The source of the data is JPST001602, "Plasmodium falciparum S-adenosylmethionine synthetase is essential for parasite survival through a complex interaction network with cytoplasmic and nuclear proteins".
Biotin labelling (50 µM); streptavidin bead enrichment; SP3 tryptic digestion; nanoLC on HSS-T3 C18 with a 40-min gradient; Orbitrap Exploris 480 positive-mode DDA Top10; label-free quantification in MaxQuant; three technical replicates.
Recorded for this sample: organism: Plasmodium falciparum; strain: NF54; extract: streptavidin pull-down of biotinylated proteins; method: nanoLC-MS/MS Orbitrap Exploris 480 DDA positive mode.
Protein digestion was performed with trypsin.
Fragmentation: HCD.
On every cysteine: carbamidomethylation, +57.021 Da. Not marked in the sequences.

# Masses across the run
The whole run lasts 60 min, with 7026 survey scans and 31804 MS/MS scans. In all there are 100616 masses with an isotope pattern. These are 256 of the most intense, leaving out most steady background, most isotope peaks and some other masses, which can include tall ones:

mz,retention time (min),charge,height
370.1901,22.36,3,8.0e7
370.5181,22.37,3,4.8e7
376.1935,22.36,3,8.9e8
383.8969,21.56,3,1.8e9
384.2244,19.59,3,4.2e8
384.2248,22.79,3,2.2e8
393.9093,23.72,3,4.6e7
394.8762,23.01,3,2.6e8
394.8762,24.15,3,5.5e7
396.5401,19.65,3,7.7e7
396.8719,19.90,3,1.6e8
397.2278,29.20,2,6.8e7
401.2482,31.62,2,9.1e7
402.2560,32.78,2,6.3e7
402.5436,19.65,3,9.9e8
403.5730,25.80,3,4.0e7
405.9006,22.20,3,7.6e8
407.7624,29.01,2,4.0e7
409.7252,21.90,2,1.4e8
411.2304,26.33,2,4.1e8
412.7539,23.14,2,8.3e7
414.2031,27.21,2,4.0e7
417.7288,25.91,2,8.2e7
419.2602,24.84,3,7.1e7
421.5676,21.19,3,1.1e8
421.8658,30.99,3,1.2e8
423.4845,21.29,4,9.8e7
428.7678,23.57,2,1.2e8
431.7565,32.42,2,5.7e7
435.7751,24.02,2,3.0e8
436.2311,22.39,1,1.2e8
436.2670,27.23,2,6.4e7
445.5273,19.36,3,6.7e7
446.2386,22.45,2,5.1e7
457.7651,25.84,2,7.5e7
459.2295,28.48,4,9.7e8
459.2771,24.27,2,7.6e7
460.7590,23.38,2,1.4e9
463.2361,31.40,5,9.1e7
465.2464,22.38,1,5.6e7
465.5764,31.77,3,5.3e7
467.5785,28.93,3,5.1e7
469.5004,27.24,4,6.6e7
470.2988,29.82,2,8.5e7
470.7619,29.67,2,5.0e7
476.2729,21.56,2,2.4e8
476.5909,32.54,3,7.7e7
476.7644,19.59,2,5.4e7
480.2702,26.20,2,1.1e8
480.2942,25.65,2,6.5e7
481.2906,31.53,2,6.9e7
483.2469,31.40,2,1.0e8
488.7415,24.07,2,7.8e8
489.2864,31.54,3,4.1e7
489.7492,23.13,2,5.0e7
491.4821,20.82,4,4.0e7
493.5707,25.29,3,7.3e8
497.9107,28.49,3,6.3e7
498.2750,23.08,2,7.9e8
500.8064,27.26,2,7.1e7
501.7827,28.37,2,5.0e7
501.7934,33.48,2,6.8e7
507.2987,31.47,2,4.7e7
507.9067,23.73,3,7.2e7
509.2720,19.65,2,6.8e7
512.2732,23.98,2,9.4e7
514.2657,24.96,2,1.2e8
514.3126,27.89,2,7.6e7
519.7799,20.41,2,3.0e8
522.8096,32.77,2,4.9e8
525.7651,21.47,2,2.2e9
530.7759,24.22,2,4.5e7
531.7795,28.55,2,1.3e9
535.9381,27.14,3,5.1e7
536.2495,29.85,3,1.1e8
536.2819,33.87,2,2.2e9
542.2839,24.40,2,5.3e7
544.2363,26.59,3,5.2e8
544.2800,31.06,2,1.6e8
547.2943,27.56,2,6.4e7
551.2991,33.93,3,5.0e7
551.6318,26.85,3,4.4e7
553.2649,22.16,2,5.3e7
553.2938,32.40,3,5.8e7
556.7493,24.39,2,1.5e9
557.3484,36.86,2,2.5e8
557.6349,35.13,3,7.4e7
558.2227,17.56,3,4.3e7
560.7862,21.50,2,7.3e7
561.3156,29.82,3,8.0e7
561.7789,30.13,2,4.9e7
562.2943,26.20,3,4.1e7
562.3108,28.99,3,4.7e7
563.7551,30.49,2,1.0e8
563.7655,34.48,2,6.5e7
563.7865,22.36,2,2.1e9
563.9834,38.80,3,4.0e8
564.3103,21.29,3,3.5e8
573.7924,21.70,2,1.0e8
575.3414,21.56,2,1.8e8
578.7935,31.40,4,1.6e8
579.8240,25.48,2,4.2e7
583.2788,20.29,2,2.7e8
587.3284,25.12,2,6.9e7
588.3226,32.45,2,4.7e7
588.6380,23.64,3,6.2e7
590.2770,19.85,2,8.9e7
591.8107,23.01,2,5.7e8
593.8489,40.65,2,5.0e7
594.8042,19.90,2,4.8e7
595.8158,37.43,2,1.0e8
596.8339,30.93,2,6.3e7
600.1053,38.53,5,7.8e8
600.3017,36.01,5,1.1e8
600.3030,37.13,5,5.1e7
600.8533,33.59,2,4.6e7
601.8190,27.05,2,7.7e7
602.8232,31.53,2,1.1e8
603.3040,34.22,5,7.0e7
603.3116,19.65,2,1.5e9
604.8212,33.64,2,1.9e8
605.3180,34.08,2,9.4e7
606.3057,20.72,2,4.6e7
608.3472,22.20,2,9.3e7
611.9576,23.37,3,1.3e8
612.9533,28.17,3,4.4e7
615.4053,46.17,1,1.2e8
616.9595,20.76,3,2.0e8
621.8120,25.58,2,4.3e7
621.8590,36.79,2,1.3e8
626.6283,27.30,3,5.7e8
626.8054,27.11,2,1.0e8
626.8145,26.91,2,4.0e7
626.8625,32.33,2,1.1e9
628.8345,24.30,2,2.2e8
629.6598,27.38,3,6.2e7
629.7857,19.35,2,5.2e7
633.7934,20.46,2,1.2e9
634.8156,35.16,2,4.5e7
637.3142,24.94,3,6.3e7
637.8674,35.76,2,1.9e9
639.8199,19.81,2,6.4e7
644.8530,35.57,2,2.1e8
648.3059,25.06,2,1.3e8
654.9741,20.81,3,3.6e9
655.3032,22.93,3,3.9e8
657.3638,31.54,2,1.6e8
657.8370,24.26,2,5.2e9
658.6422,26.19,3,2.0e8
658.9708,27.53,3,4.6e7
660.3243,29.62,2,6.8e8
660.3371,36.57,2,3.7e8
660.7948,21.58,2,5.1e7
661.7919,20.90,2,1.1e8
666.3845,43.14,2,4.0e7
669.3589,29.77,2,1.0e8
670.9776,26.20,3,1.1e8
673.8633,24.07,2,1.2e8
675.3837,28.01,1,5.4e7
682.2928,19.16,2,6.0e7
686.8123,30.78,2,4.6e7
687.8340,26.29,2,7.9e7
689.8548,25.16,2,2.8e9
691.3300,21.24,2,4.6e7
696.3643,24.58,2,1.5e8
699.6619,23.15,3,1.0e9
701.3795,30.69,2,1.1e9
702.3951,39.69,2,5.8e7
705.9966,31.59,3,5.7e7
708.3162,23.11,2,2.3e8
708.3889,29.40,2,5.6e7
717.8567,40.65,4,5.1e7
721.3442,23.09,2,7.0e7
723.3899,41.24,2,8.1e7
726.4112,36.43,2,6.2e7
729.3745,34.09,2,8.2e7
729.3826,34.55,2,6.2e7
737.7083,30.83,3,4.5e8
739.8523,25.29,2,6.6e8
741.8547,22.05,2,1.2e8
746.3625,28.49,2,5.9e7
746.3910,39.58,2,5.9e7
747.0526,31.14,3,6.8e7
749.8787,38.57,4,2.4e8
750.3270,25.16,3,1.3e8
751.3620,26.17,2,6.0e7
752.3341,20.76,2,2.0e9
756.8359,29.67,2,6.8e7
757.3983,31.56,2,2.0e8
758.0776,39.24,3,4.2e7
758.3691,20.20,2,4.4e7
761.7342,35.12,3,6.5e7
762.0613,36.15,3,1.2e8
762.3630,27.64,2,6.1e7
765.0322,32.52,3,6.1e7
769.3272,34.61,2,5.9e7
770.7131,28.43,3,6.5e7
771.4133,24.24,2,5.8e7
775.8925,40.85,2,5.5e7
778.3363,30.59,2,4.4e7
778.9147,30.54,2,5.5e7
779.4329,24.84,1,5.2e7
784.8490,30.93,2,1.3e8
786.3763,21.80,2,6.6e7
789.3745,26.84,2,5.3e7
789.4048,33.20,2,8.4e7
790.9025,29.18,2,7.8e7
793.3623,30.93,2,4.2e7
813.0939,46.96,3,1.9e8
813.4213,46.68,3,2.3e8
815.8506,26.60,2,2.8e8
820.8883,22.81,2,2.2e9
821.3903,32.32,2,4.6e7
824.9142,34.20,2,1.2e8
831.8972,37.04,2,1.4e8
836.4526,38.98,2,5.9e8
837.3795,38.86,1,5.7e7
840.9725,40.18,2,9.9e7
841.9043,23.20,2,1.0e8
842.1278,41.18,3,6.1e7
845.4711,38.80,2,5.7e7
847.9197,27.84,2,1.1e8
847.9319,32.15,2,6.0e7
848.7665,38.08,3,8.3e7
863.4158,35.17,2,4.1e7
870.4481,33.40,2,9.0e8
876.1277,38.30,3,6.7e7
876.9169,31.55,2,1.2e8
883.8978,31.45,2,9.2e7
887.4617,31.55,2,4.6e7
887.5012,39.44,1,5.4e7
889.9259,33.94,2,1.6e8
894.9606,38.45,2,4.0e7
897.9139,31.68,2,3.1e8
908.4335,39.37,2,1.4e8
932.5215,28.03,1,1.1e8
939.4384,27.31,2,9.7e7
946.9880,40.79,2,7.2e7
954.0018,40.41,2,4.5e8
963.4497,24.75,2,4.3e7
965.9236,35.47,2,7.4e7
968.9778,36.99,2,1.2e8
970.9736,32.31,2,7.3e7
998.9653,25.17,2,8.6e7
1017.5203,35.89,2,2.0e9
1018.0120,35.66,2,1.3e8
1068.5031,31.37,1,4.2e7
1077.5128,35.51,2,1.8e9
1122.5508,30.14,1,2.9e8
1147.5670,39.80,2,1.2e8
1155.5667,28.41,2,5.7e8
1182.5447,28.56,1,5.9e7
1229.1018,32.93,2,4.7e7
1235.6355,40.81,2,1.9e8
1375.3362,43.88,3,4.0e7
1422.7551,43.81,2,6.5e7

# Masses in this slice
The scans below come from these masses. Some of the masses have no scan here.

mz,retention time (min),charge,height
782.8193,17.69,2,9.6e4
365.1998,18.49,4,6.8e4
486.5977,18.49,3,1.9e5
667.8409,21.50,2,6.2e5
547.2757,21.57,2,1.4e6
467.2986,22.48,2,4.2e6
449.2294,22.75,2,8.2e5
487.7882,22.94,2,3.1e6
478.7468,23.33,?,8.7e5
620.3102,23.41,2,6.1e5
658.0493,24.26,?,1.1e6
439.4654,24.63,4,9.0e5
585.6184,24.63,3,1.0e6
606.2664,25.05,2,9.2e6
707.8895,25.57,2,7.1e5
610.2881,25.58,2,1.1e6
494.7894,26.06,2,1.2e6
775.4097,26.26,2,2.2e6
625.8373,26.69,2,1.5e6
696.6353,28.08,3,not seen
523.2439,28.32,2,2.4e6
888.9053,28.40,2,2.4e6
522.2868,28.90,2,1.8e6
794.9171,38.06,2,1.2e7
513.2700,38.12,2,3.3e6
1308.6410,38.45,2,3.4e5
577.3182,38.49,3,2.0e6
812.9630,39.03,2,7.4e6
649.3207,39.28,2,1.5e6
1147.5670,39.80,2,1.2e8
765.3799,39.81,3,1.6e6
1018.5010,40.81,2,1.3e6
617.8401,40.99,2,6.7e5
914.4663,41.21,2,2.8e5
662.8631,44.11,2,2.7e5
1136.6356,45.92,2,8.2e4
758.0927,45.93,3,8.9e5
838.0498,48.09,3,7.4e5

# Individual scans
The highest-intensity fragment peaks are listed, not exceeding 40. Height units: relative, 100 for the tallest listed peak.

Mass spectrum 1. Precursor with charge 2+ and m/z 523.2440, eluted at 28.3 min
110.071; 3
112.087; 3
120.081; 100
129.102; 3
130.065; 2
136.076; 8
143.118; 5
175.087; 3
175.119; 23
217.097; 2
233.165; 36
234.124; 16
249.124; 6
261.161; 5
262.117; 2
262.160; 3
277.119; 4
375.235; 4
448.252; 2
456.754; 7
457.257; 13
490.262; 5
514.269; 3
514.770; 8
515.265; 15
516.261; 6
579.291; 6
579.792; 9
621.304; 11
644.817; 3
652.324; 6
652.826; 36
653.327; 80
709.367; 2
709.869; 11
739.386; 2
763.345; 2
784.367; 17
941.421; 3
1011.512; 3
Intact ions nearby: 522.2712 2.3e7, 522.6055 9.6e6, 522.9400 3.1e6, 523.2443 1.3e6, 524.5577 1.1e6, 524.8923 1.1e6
Likeliest peptide: NFYMDLSR
Assignment confidence: confident, 99%
Assigned peaks:
120.08: immonium F
175.12: y_1
784.37: y_6
234.12: a_2
621.30: y_5
136.08: immonium Y
490.26: y_4
375.24: y_3
112.09: immonium R-NH3
262.12: b_2

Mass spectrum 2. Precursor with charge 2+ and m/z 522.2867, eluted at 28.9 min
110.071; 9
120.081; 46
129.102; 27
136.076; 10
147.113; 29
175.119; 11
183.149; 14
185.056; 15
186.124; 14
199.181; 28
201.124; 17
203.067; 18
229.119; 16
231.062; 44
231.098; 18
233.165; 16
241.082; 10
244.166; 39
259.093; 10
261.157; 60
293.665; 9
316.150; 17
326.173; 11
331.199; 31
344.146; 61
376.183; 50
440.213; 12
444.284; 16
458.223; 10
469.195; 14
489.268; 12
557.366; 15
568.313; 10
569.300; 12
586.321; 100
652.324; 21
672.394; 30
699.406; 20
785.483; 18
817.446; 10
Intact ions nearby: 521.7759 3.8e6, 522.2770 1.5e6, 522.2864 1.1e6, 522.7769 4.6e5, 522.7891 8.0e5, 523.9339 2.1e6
Likeliest peptide: EELDILSPK
Assignment confidence: confident, 99%
Assigned peaks:
244.17: y_2
331.20: y_3
672.39: y_6
147.11: y_1
129.10: y_1-H2O
785.48: y_7
231.10: a_2
444.28: y_4
557.37: y_5
469.20: b_4-H2O
241.08: b_2-H2O
259.09: b_2

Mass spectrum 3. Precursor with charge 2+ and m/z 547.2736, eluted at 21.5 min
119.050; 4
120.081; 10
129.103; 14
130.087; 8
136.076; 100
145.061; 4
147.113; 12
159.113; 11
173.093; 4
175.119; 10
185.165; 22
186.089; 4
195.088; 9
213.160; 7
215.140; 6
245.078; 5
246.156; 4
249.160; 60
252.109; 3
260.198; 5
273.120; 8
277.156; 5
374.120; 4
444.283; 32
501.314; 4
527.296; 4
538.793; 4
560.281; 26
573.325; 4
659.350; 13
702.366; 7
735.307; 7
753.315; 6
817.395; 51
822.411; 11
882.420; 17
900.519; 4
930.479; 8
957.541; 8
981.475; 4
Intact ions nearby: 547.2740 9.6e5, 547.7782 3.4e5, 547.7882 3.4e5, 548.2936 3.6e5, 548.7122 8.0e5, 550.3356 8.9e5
Likeliest peptide: YIDEEPSLK
Assignment confidence: confident, 99%
Assigned peaks:
136.08: immonium Y
249.16: a_2
817.40: y_7
444.28: y_4
129.10: y_1-H2O
147.11: y_1
930.48: y_8
130.09: y_1-NH3
702.37: y_6
277.16: b_2
245.08: int. DE
260.20: y_2
573.33: y_5
374.12: int. DEE

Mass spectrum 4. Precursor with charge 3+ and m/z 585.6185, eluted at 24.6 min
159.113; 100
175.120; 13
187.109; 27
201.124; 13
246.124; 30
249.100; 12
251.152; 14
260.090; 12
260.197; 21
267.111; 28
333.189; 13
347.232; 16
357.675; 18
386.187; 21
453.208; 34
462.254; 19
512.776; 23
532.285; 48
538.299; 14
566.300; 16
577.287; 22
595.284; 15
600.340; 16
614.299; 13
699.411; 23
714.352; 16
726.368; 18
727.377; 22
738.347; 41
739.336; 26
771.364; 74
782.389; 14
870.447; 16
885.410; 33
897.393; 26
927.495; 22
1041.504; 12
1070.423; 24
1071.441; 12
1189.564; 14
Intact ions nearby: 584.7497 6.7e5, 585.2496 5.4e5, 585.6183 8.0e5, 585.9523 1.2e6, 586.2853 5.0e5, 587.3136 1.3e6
Likeliest peptide: SVEHLGDFVGHDDSIK
Assignment confidence: confident, 99%
Assigned peaks:
159.11: a_2
771.36: y_7
738.35: b_7
453.21: b_4
885.41: b_8
267.11: int. EH
187.11: b_2
739.34: b_14-H2O(2+)
577.29: y_5
386.19: y_7(2+)
260.20: y_2
462.25: y_4
357.68: y_6(2+)
566.30: b_5
347.23: y_3
870.45: y_8
714.35: y_6
595.28: y_11(2+)
1189.56: y_11
251.15: int. HL
538.30: a_5
201.12: int. SI
249.10: int. EH-H2O
1041.50: b_10

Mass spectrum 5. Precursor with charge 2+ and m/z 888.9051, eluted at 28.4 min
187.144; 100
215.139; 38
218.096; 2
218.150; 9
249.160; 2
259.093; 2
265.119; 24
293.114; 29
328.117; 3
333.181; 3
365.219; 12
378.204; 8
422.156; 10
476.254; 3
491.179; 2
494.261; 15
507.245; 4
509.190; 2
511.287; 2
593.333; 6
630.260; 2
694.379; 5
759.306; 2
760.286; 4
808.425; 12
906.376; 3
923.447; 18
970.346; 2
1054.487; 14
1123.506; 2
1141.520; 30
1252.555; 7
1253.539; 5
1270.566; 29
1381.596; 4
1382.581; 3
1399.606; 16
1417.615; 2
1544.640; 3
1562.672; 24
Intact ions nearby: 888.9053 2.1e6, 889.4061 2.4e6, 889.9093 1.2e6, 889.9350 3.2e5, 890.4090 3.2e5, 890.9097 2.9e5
Likeliest peptide: TIYEESMDNTVEFAK
Assignment confidence: confident, 99%
Assigned peaks:
187.14: a_2
215.14: b_2
1141.52: y_10
293.11: int. YE
1270.57: y_11
1562.67: y_13
265.12: int. YE-CO
923.45: y_8
1399.61: y_12
494.26: y_4
1054.49: y_9
365.22: y_3
808.43: y_7
422.16: int. YEE
218.15: y_2
378.20: b_3
1252.56: y_11-H2O
593.33: y_5
1253.54: y_11-NH3
694.38: y_6
507.25: b_4
1381.60: y_12-H2O
476.25: y_4-H2O
1382.58: y_12-NH3
259.09: int. EE
509.19: int. YEES
1123.51: y_10-H2O

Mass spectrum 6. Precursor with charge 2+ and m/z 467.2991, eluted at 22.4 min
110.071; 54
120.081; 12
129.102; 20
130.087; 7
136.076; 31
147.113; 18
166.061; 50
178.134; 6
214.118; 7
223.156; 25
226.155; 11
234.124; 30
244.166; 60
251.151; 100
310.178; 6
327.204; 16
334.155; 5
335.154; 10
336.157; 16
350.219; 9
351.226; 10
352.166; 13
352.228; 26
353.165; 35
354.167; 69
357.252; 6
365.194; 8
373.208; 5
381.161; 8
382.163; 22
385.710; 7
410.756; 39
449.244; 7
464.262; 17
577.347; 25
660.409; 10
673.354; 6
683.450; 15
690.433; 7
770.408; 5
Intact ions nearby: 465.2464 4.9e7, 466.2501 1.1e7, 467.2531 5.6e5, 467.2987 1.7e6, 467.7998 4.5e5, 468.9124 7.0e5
Likeliest peptide: IHNVLLPK
Assignment confidence: confident, 99%
Assigned peaks:
251.15: b_2
244.17: y_2
110.07: immonium H
410.76: y_7(2+)
577.35: b_5
223.16: a_2
129.10: y_1-H2O
147.11: y_1
464.26: b_4
327.20: int. NVL
683.45: y_6
226.16: y_2-H2O
365.19: b_3
214.12: int. NV
690.43: b_6
130.09: y_1-NH3
357.25: y_3

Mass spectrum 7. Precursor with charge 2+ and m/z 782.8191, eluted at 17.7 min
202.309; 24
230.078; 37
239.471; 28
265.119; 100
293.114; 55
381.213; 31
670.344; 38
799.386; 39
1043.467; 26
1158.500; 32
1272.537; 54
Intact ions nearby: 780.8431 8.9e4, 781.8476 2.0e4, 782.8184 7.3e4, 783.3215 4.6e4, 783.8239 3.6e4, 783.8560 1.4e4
Likeliest peptide: YENDDEESTTSFK
Assignment confidence: confident, 99%
Assigned peaks:
265.12: a_2
293.11: b_2
1272.54: y_11
799.39: y_7
670.34: y_6
230.08: int. ND
1158.50: y_10
381.21: y_3
1043.47: y_9

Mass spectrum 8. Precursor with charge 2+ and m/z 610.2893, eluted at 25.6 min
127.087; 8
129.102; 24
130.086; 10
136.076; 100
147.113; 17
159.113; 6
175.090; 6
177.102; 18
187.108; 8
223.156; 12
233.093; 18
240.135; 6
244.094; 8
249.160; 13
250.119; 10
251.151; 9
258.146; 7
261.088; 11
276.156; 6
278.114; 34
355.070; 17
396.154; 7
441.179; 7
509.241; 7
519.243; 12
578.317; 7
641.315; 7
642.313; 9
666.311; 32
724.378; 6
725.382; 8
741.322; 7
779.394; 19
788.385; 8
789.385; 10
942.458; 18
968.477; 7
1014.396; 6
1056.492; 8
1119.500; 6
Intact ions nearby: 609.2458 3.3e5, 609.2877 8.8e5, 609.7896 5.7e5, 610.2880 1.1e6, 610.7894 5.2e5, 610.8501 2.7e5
Likeliest peptide: YNYIFNEEK
Assignment confidence: confident, 99%
Assigned peaks:
136.08: immonium Y
278.11: b_2
666.31: y_5
129.10: y_1-H2O
779.39: y_6
942.46: y_7
147.11: y_1
519.24: y_4
261.09: b_2-NH3
250.12: a_2
130.09: y_1-NH3
244.09: int. NE
441.18: b_3
258.15: y_2-H2O
276.16: y_2

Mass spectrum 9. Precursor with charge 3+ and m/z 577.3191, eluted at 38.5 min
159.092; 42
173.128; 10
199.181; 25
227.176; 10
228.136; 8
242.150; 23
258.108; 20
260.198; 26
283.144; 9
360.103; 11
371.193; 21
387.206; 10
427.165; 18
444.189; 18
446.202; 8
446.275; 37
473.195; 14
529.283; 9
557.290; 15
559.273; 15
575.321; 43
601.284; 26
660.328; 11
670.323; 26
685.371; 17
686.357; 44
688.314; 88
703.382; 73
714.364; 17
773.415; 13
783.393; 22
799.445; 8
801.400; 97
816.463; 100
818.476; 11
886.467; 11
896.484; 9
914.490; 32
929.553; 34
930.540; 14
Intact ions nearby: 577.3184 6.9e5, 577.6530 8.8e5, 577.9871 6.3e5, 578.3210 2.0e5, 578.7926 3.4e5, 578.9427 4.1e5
Likeliest peptide: LSKDDELLLQEWLK
Assignment confidence: confident, 99%
Assigned peaks:
816.46: y_6
801.40: b_7
688.31: b_6
703.38: y_5
686.36: y_5-NH3
575.32: y_4
159.09: immonium W
446.28: y_3
929.55: y_7
914.49: b_8
260.20: y_2
199.18: int. LL-CO
242.15: int. LQ
783.39: b_7-H2O
371.19: int. LQE
258.11: int. QE
444.19: int. QEW
685.37: y_5-H2O
559.27: b_5
360.10: int. DDE
227.18: int. LL
173.13: a_2
896.48: b_8-H2O
799.45: y_6-NH3

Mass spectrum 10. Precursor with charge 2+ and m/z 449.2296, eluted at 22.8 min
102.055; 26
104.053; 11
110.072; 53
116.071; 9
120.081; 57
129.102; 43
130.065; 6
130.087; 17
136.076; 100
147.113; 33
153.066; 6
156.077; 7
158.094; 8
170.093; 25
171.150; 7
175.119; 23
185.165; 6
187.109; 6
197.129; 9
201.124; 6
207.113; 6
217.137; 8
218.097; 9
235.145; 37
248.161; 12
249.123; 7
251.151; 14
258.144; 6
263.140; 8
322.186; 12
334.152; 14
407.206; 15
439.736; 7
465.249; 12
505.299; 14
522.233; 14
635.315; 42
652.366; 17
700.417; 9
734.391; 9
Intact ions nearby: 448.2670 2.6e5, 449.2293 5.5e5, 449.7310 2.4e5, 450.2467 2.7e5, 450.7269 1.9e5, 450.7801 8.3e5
Likeliest peptide: YVIDTMR
Assignment confidence: fairly confident, 90%
Assigned peaks:
136.08: immonium Y
635.32: y_5
235.15: a_2
175.12: y_1
407.21: y_3
522.23: y_4
104.05: immonium M
734.39: y_6
263.14: b_2
158.09: y_1-NH3

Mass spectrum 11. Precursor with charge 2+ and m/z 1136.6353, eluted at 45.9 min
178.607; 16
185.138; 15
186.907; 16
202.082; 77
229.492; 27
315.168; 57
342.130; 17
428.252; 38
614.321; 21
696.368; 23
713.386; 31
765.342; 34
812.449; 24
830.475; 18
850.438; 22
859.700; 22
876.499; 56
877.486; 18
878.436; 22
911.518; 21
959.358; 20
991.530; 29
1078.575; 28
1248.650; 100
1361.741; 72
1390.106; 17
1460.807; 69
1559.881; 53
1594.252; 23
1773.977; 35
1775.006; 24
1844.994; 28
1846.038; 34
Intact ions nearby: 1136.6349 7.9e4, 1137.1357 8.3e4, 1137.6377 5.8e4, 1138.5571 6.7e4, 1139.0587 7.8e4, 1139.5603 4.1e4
Likeliest peptide: SNILADVVVLGLSDSRPIEFK
Assignment confidence: confident, 99%
Assigned peaks:
1248.65: y_11
202.08: b_2
1361.74: y_12
1460.81: y_13
315.17: b_3
876.50: y_7
1559.88: y_14
428.25: b_4
1773.98: y_16
713.39: b_7
991.53: y_8
1844.99: y_17
812.45: b_8
696.37: b_7-NH3
911.52: b_9
614.32: b_6

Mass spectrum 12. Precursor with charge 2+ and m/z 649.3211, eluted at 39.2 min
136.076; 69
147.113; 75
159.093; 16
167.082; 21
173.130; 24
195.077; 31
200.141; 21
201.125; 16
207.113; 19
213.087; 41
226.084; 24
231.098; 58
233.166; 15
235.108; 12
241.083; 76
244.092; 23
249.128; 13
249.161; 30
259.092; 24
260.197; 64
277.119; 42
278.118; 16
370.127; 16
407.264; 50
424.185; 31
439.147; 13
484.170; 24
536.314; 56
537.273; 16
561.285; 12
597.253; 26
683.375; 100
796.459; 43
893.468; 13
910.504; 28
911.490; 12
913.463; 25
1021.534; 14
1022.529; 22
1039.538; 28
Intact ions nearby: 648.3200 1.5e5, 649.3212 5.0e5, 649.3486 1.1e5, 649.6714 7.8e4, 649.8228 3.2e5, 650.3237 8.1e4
Likeliest peptide: EEENLFEFLK
Assignment confidence: confident, 99%
Assigned peaks:
683.38: y_5
241.08: b_2-H2O
147.11: y_1
260.20: y_2
231.10: a_2
536.31: y_4
407.26: y_3
796.46: y_6
277.12: int. FE
424.19: int. FEF
910.50: y_7
1039.54: y_8
597.25: b_5-H2O
259.09: b_2
484.17: b_4-H2O
226.08: int. EN-H2O
244.09: int. EN
1022.53: y_8-NH3
537.27: int. LFEF
370.13: b_3-H2O
1021.53: y_8-H2O
893.47: y_7-NH3

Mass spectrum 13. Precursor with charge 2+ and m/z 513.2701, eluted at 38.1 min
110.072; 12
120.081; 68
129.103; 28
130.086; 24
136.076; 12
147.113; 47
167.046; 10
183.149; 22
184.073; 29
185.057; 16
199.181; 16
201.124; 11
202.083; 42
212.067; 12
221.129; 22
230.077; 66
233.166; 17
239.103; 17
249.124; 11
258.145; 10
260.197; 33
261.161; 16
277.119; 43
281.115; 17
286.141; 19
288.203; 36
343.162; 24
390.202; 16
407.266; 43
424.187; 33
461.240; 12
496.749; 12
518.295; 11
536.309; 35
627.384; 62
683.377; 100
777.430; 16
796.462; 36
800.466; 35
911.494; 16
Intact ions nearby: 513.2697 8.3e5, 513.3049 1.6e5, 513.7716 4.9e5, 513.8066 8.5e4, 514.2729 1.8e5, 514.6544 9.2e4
Likeliest peptide: NDLFEFLK
Assignment confidence: confident, 99%
Assigned peaks:
683.38: y_5
120.08: immonium F
230.08: b_2
147.11: y_1
407.27: y_3
277.12: int. FE
202.08: a_2
796.46: y_6
536.31: y_4
260.20: y_2
424.19: int. FEF
129.10: y_1-H2O
130.09: y_1-NH3
343.16: b_3
233.17: int. LF-CO
911.49: y_7
261.16: int. LF
390.20: int. LFE
212.07: b_2-H2O
249.12: int. FE-CO
518.30: y_4-H2O

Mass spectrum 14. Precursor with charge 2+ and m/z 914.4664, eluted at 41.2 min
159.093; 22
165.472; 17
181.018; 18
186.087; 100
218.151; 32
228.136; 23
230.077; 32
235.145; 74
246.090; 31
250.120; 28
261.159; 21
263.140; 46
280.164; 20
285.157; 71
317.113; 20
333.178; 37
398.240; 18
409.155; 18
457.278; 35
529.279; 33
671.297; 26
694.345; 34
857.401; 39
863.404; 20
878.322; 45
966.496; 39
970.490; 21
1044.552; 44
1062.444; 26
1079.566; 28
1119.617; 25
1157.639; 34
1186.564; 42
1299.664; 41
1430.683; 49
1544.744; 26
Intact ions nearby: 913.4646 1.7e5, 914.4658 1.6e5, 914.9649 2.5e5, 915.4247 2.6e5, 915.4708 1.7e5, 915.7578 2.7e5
Likeliest peptide: ANVIMISELYGEDVFK
Assignment confidence: confident, 99%
Assigned peaks:
186.09: b_2
285.16: b_3
1430.68: y_12
1186.56: y_10
1299.66: y_11
857.40: y_7
694.35: y_6
529.28: b_5
970.49: y_8
398.24: b_4

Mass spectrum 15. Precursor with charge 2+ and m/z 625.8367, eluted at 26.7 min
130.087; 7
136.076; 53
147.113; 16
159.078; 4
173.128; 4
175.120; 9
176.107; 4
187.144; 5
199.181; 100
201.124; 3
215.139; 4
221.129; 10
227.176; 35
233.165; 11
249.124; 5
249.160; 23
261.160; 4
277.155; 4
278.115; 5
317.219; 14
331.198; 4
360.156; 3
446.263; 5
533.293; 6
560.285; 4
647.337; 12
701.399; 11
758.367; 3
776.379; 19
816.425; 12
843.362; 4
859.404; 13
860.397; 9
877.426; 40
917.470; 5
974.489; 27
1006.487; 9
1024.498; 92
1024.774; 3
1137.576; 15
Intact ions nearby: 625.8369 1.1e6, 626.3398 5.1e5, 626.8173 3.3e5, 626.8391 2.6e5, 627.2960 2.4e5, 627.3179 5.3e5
Likeliest peptide: IIFTENSEGLK
Assignment confidence: confident, 99%
Assigned peaks:
199.18: a_2
1024.50: y_9
877.43: y_8
227.18: b_2
776.38: y_7
147.11: y_1
1137.58: y_10
317.22: y_3
647.34: y_6
233.17: int. IF-CO
221.13: int. FT-CO
1006.49: y_9-H2O
860.40: y_8-NH3
130.09: y_1-NH3
533.29: y_5
249.12: int. FT
446.26: y_4
560.29: y_10-H2O(2+)
261.16: int. IF
758.37: y_7-H2O

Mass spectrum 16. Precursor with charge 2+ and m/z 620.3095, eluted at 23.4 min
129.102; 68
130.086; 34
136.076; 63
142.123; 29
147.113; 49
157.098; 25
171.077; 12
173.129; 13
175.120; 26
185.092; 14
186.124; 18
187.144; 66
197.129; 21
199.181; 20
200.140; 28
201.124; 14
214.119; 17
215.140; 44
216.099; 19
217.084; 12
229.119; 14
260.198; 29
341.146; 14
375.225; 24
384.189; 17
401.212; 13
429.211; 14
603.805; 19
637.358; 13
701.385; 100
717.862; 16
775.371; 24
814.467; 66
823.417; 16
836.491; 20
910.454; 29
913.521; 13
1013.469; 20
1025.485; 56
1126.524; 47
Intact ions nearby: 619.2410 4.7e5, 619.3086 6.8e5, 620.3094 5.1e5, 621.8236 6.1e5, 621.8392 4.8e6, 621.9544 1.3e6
Likeliest peptide: ITDSGEYVDLK
Assignment confidence: confident, 99%
Assigned peaks:
129.10: y_1-H2O
187.14: a_2
136.08: immonium Y
1025.49: y_9
147.11: y_1
1126.52: y_10
215.14: b_2
130.09: y_1-NH3
260.20: y_2
910.45: y_8
375.23: y_3
197.13: b_2-H2O
823.42: y_7
201.12: int. DL-CO
229.12: int. DL
637.36: y_5
217.08: int. TD

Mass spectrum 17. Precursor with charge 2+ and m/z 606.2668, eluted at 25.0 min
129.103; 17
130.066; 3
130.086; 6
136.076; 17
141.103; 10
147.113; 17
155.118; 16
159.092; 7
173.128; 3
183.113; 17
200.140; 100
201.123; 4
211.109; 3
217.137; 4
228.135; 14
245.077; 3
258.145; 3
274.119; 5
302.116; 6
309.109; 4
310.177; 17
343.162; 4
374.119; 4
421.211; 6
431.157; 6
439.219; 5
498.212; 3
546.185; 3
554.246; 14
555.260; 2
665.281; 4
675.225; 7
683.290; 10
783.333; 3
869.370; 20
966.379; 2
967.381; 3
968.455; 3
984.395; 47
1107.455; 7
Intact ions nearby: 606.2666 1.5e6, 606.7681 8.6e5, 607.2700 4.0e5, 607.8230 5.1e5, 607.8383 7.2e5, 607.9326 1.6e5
Likeliest peptide: NIDWEDEYK
Assignment confidence: confident, 99%
Assigned peaks:
200.14: a_2
984.40: y_7
869.37: y_6
129.10: y_1-H2O
136.08: immonium Y
147.11: y_1
310.18: y_2
554.25: y_4
228.14: b_2
683.29: y_5
159.09: immonium W
130.09: y_1-NH3
302.12: int. DW
431.16: int. DWE
421.21: y_3-H2O
439.22: y_3
274.12: int. DW-CO
374.12: int. EDE
665.28: y_5-H2O
343.16: b_3
245.08: int. ED
546.19: int. DWED
211.11: b_2-NH3
966.38: y_7-H2O

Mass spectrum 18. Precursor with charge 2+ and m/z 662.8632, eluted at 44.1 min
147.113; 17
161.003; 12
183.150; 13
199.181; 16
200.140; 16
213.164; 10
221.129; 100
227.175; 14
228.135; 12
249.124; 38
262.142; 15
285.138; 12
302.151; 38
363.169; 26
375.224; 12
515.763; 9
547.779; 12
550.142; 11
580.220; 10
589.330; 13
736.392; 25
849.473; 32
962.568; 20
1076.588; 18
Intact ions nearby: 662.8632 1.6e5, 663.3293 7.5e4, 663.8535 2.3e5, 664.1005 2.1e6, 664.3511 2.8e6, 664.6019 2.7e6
Likeliest peptide: TFNLLFDVIDK
Assignment confidence: confident, 99%
Assigned peaks:
221.13: a_2
249.12: b_2
849.47: y_7
363.17: b_3
736.39: b_6
962.57: y_8
1076.59: y_9
147.11: y_1
200.14: int. NL-CO
199.18: int. LL-CO
262.14: y_2
227.18: int. LL
589.33: b_5
375.22: y_3
228.14: int. NL

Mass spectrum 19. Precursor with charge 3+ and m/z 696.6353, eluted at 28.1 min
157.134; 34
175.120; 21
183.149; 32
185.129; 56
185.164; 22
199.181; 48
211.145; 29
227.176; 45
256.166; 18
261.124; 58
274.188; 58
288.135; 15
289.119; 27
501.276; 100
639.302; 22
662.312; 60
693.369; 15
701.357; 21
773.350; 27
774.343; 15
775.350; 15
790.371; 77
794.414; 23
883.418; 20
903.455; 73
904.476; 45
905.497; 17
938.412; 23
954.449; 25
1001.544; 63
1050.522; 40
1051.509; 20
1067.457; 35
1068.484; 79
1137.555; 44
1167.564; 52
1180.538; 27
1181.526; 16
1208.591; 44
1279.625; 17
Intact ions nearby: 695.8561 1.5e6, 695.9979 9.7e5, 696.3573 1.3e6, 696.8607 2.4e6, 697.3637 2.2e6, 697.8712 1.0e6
Likeliest peptide: HNNNTCNN[Deamidated]GFNVYYDLK
Assignment confidence: doubtful, 35%
Other contenders: DNDGEEEEREGGAAGPRGSR, doubtful, 15%; HN[Deamidated]NNTCNNGFNVYYDLK, doubtful, 5%; HNNNTCNNGFN[Deamidated]VYYDLK, doubtful, 5%
Assigned peaks for the leading candidate:
701.36: y_5

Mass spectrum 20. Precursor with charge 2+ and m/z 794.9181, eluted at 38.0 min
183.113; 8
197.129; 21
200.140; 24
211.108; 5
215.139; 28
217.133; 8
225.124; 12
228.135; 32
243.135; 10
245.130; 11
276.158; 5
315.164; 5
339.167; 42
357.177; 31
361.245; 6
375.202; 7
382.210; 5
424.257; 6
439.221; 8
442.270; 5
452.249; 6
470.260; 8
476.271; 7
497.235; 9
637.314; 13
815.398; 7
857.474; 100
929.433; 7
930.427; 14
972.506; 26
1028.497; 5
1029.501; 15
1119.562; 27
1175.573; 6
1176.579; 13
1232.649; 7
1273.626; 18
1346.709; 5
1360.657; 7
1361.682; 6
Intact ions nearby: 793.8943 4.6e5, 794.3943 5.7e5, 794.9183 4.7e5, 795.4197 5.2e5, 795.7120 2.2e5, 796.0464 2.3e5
Likeliest peptide: EINLFDPGNIDTLK
Assignment confidence: confident, 99%
Assigned peaks:
857.47: y_8
339.17: b_3-H2O
228.14: int. IN
357.18: b_3
215.14: a_2
1119.56: y_10
972.51: y_9
200.14: int. IN-CO
225.12: b_2-H2O
243.14: b_2
497.24: int. PGNID
470.26: b_4
476.27: y_4
375.20: int. NLF
1232.65: y_11
361.25: y_3
452.25: b_4-H2O
442.27: a_4
1346.71: y_12
382.21: int. PGNI

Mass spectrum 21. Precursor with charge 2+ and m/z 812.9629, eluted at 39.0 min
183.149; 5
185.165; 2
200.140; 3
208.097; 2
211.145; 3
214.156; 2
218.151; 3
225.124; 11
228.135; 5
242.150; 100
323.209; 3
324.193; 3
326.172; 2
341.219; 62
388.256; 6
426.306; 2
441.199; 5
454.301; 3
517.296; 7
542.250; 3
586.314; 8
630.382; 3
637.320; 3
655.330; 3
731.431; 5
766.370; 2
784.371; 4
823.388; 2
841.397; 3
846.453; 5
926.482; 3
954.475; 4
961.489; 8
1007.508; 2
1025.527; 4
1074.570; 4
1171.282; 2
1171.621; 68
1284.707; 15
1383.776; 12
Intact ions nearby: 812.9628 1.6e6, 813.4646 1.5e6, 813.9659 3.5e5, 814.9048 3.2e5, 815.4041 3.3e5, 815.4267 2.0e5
Likeliest peptide: IQVLPIDDTIEGLAK
Assignment confidence: confident, 99%
Assigned peaks:
242.15: b_2
1171.62: y_11
341.22: b_3
1284.71: y_12
1383.78: y_13
225.12: b_2-NH3
586.31: y_11(2+)
961.49: y_9
517.30: y_5
388.26: y_4
441.20: int. PIDD
228.14: int. QV
846.45: y_8
731.43: y_7
183.15: int. LP-CO
1074.57: y_10
542.25: int. PIDDT
200.14: y_2-H2O
655.33: int. PIDDTI
211.15: int. LP
630.38: y_6
454.30: b_4
323.21: b_3-H2O
218.15: y_2
324.19: b_3-NH3
326.17: int. PID
214.16: a_2
426.31: a_4

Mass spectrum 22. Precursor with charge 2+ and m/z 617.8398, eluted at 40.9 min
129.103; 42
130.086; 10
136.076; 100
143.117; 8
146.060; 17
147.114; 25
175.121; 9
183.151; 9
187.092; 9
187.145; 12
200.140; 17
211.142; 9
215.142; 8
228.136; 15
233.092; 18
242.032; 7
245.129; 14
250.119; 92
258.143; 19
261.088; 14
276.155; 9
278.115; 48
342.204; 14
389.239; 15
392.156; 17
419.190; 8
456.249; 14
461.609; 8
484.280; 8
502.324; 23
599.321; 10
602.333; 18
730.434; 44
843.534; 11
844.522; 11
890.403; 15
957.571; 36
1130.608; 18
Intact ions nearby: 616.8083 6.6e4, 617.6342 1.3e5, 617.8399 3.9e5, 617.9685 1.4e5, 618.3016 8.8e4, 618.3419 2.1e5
Likeliest peptide: NYNILDLLEK
Assignment confidence: confident, 99%
Assigned peaks:
136.08: immonium Y
250.12: a_2
278.12: b_2
730.43: y_6
129.10: y_1-H2O
957.57: y_8
147.11: y_1
502.32: y_4
258.14: y_2-H2O
392.16: b_3
200.14: int. NI-CO
228.14: int. NI
389.24: y_3
261.09: b_2-NH3
342.20: int. ILD
456.25: int. NILD
843.53: y_7
130.09: y_1-NH3
276.16: y_2

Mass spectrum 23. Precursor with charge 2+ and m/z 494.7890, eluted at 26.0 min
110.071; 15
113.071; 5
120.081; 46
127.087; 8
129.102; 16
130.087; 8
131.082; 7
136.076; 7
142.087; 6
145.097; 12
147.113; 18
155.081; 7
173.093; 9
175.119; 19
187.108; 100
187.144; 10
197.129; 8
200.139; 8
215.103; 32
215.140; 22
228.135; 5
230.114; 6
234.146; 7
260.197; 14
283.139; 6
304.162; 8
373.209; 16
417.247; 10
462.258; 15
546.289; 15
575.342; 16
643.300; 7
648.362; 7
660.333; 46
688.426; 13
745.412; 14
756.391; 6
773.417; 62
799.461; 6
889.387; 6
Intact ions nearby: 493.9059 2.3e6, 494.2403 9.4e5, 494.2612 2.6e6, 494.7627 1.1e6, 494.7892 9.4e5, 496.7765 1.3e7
Likeliest peptide: ATQILSDLK
Assignment confidence: confident, 99%
Assigned peaks:
147.11: y_1
575.34: y_5
129.10: y_1-H2O
462.26: y_4
260.20: y_2
688.43: y_6
145.10: a_2
173.09: b_2
130.09: y_1-NH3
155.08: b_2-H2O
799.46: y_7-NH3
283.14: b_3-H2O

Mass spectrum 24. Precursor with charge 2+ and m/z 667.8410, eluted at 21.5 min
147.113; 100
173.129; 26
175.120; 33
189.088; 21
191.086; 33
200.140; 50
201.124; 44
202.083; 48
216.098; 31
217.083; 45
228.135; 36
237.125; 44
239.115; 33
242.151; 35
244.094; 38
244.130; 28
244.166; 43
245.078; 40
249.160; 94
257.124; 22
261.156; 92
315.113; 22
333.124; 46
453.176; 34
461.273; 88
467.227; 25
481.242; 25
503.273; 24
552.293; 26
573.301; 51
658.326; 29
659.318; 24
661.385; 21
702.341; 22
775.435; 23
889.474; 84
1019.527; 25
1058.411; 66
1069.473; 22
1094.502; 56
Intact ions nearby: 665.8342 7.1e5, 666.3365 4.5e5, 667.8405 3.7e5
Likeliest peptide: MSNLNNTVSINK
Assignment confidence: confident, 99%
Assigned peaks:
147.11: y_1
261.16: y_2
461.27: y_4
889.47: y_8
333.12: b_3
191.09: a_2
244.13: y_2-NH3
775.44: y_7
315.11: b_3-H2O
661.39: y_6

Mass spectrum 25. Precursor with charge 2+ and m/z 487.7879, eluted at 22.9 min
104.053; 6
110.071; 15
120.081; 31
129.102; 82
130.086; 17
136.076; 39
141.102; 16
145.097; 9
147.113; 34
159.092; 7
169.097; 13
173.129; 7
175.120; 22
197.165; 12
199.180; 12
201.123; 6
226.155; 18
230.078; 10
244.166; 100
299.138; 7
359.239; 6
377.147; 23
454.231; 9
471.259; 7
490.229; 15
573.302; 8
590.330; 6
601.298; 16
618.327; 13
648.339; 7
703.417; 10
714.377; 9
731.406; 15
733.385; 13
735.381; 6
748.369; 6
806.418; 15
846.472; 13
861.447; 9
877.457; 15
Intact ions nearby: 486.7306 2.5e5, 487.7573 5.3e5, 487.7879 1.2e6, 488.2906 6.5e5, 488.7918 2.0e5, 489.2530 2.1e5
Likeliest peptide: KIDNFIPK
Assignment confidence: confident, 99%
Assigned peaks:
244.17: y_2
129.10: y_1-H2O
147.11: y_1
120.08: immonium F
377.15: int. DNF
226.16: y_2-H2O
130.09: y_1-NH3
601.30: b_5-NH3
731.41: b_6
490.23: int. IDNF
733.39: y_6
846.47: y_7
618.33: b_5
703.42: a_6
230.08: int. DN
454.23: b_4-NH3
714.38: b_6-NH3
471.26: b_4
590.33: a_5

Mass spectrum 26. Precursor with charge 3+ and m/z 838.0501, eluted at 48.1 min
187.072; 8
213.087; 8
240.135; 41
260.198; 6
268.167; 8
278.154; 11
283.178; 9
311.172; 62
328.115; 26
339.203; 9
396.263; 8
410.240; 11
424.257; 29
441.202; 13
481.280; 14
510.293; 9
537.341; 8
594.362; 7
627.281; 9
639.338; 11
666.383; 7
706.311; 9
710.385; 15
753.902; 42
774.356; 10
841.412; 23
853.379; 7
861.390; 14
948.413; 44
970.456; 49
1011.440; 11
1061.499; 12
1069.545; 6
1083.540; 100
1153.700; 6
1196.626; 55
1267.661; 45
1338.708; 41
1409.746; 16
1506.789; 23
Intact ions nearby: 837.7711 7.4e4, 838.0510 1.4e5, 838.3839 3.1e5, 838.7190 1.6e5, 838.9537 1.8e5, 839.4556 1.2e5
Likeliest peptide: N[Deamidated]GKEEFFGTPDDLISSFFSDMK
Assignment confidence: leaning, 80%
Assigned peaks:
948.41: y_8
861.39: y_7
1061.50: y_9
278.15: y_2
1011.44: b_9
774.36: y_6
706.31: b_6
627.28: y_5
853.38: b_7

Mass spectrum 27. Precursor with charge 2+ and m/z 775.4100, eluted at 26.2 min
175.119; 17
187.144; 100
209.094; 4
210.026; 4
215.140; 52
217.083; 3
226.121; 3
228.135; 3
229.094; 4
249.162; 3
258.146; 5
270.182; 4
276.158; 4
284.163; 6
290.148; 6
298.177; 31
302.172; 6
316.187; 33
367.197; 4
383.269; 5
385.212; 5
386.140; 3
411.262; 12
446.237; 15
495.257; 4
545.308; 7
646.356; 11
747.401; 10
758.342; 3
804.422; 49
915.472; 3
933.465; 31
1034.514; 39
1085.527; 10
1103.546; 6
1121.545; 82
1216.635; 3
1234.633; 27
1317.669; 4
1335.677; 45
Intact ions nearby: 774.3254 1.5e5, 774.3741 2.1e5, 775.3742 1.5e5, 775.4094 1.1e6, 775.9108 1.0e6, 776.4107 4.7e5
Likeliest peptide: TITLSTEGTTVGVDR
Assignment confidence: confident, 99%
Assigned peaks:
187.14: a_2
1121.55: y_11
215.14: b_2
804.42: y_8
1335.68: y_13
1034.51: y_10
316.19: b_3
933.47: y_9
298.18: b_3-H2O
1234.63: y_12
175.12: y_1
446.24: y_4
411.26: b_4-H2O
646.36: y_6
747.40: y_7
545.31: y_5
284.16: int. TLS-H2O
302.17: int. TLS
290.15: y_2
258.15: int. TVG
1317.67: y_13-H2O

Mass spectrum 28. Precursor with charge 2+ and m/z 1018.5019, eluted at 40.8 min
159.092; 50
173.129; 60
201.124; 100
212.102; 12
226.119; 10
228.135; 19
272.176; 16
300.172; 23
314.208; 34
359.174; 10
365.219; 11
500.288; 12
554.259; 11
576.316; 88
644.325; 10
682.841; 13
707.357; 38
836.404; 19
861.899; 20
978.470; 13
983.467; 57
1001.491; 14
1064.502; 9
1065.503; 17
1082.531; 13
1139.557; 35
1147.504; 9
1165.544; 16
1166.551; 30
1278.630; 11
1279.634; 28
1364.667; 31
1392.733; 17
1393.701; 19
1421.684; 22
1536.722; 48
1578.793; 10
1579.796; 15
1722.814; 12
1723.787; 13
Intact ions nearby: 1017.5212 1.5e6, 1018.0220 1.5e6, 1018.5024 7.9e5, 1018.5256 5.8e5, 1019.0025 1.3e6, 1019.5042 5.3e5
Likeliest peptide: TVIWN[Deamidated]GPQGVFEMPNFAK
Assignment confidence: confident, 99%
Assigned peaks:
201.12: b_2
576.32: y_5
173.13: a_2
983.47: y_8
159.09: immonium W
1536.72: y_14
707.36: y_6
1139.56: y_10
314.21: b_3
1364.67: y_12
300.17: int. IW
1421.68: y_13
861.90: y_15(2+)
836.40: y_7
1065.50: y_9-NH3
272.18: int. IW-CO
1082.53: y_9
682.84: y_12(2+)
212.10: int. PN
1722.81: y_15
500.29: b_4
365.22: y_3
359.17: int. PNF
226.12: int. PQ

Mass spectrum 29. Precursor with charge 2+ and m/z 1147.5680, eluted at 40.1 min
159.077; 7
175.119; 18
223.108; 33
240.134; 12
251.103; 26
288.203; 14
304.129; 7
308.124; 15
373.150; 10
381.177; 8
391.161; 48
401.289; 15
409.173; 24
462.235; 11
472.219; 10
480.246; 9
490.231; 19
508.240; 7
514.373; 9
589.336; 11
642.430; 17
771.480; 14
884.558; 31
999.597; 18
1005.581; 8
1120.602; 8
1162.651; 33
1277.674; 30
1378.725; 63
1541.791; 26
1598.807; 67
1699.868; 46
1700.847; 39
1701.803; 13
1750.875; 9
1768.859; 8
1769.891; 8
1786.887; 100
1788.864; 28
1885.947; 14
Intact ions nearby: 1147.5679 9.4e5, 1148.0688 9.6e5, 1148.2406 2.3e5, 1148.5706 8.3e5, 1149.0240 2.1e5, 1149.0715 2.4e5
Likeliest peptide: SYGTVSTGYTDYDLEQIILR
Assignment confidence: confident, 99%
Assigned peaks:
1786.89: y_15
1598.81: y_13
1378.73: y_11
391.16: b_4-H2O
1699.87: y_14
1162.65: y_9
223.11: a_2
884.56: y_7
1277.67: y_10
1541.79: y_12
251.10: b_2
409.17: b_4
490.23: b_5-H2O
175.12: y_1
642.43: y_5
308.12: b_3
401.29: y_3
288.20: y_2
771.48: y_6
1885.95: y_16
514.37: y_4
480.25: a_5
381.18: a_4
159.08: int. GT
508.24: b_5

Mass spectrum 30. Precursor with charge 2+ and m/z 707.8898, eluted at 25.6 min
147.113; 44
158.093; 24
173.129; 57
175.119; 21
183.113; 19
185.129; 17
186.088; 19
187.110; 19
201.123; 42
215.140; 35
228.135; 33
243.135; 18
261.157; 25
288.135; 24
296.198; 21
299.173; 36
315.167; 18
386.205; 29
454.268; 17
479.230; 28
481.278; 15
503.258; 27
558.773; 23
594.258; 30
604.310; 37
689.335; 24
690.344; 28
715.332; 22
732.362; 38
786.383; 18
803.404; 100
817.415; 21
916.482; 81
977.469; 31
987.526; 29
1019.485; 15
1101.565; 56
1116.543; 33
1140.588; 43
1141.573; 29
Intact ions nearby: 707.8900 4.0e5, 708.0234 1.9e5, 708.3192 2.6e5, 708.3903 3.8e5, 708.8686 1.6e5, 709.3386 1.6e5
Likeliest peptide: ISINALAQTNQNK
Assignment confidence: confident, 99%
Assigned peaks:
803.40: y_7
916.48: y_8
173.13: a_2
1101.57: y_10
147.11: y_1
201.12: b_2
732.36: y_6
604.31: y_5
299.17: int. INA
228.14: int. IN
386.21: int. SINA
987.53: y_9
503.26: y_4
261.16: y_2
158.09: int. NA-CO
715.33: y_6-NH3
296.20: b_3-H2O
186.09: int. NA
183.11: b_2-H2O
786.38: y_7-NH3
315.17: int. SIN
185.13: int. AL
481.28: b_5-H2O

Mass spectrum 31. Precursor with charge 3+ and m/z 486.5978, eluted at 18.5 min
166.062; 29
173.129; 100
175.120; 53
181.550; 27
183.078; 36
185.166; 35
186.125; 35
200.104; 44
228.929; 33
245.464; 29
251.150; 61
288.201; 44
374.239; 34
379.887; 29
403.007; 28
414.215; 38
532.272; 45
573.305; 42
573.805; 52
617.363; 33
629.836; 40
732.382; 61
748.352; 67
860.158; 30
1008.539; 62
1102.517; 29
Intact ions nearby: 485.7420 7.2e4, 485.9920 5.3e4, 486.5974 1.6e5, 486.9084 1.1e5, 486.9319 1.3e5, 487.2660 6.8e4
Likeliest peptide: AQIHYIDKDNIK
Assignment confidence: confident, 99%
Assigned peaks:
1008.54: y_8
732.38: y_6
573.81: y_9(2+) isotope
200.10: b_2
573.31: y_9(2+)
629.84: y_10(2+)
414.22: int. IHY
183.08: b_2-NH3
374.24: y_3
617.36: y_5

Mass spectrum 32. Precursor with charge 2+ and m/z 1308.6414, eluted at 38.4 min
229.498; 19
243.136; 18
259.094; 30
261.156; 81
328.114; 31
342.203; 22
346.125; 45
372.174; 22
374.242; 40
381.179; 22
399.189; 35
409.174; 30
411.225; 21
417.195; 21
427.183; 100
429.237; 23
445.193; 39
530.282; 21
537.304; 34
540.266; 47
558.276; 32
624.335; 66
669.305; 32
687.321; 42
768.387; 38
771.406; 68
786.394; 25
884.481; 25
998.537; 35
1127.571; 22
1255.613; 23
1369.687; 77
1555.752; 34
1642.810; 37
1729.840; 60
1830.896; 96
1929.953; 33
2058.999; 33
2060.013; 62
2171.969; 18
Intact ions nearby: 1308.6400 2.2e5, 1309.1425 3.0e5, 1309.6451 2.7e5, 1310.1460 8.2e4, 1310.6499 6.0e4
Likeliest peptide: EESVIEVTSSSVNQENIFSYINK
Assignment confidence: confident, 99%
Assigned peaks:
427.18: b_4-H2O
1830.90: y_16
261.16: y_2
1369.69: y_11
771.41: y_6
624.34: y_5
2060.01: y_18 isotope
1729.84: y_15
540.27: b_5-H2O
346.13: b_3
687.32: b_6
374.24: y_3
445.19: b_4
768.39: b_7-H2O
1642.81: y_14
998.54: y_8
537.30: y_4
1929.95: y_17
2059.00: y_18
558.28: b_5
669.31: b_6-H2O
328.11: b_3-H2O
259.09: b_2
786.39: b_7
884.48: y_7
429.24: int. ESVI
1255.61: y_10
1127.57: y_9
342.20: int. VIE
530.28: a_5
417.20: a_4
243.14: int. IE

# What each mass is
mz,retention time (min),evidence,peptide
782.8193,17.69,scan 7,YENDDEESTTSFK
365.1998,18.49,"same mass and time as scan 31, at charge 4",AQIHYIDKDNIK
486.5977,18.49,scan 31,AQIHYIDKDNIK
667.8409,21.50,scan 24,MSNLNNTVSINK
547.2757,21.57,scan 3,YIDEEPSLK
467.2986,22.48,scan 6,IHNVLLPK
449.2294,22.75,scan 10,YVIDTMR
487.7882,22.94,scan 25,KIDNFIPK
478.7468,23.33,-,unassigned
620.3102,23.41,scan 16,ITDSGEYVDLK
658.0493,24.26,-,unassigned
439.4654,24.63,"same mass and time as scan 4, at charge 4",SVEHLGDFVGHDDSIK
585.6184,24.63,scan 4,SVEHLGDFVGHDDSIK
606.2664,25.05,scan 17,NIDWEDEYK
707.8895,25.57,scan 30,ISINALAQTNQNK
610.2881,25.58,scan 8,YNYIFNEEK
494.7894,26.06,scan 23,ATQILSDLK
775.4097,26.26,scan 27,TITLSTEGTTVGVDR
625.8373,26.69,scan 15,IIFTENSEGLK
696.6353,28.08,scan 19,HNNNTCNN[Deamidated]GFNVYYDLK (only a guess)
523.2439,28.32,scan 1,NFYMDLSR
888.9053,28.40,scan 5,TIYEESMDNTVEFAK
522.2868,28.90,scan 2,EELDILSPK
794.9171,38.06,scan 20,EINLFDPGNIDTLK
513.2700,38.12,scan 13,NDLFEFLK
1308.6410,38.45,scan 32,EESVIEVTSSSVNQENIFSYINK
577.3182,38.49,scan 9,LSKDDELLLQEWLK
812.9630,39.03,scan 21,IQVLPIDDTIEGLAK
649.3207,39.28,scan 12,EEENLFEFLK
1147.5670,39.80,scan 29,SYGTVSTGYTDYDLEQIILR
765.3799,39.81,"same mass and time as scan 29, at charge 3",SYGTVSTGYTDYDLEQIILR
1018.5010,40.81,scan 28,TVIWN[Deamidated]GPQGVFEMPNFAK
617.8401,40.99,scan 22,NYNILDLLEK
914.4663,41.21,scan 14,ANVIMISELYGEDVFK
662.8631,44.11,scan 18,TFNLLFDVIDK
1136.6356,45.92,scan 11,SNILADVVVLGLSDSRPIEFK
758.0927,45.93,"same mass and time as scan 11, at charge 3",SNILADVVVLGLSDSRPIEFK
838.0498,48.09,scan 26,N[Deamidated]GKEEFFGTPDDLISSFFSDMK (uncertain)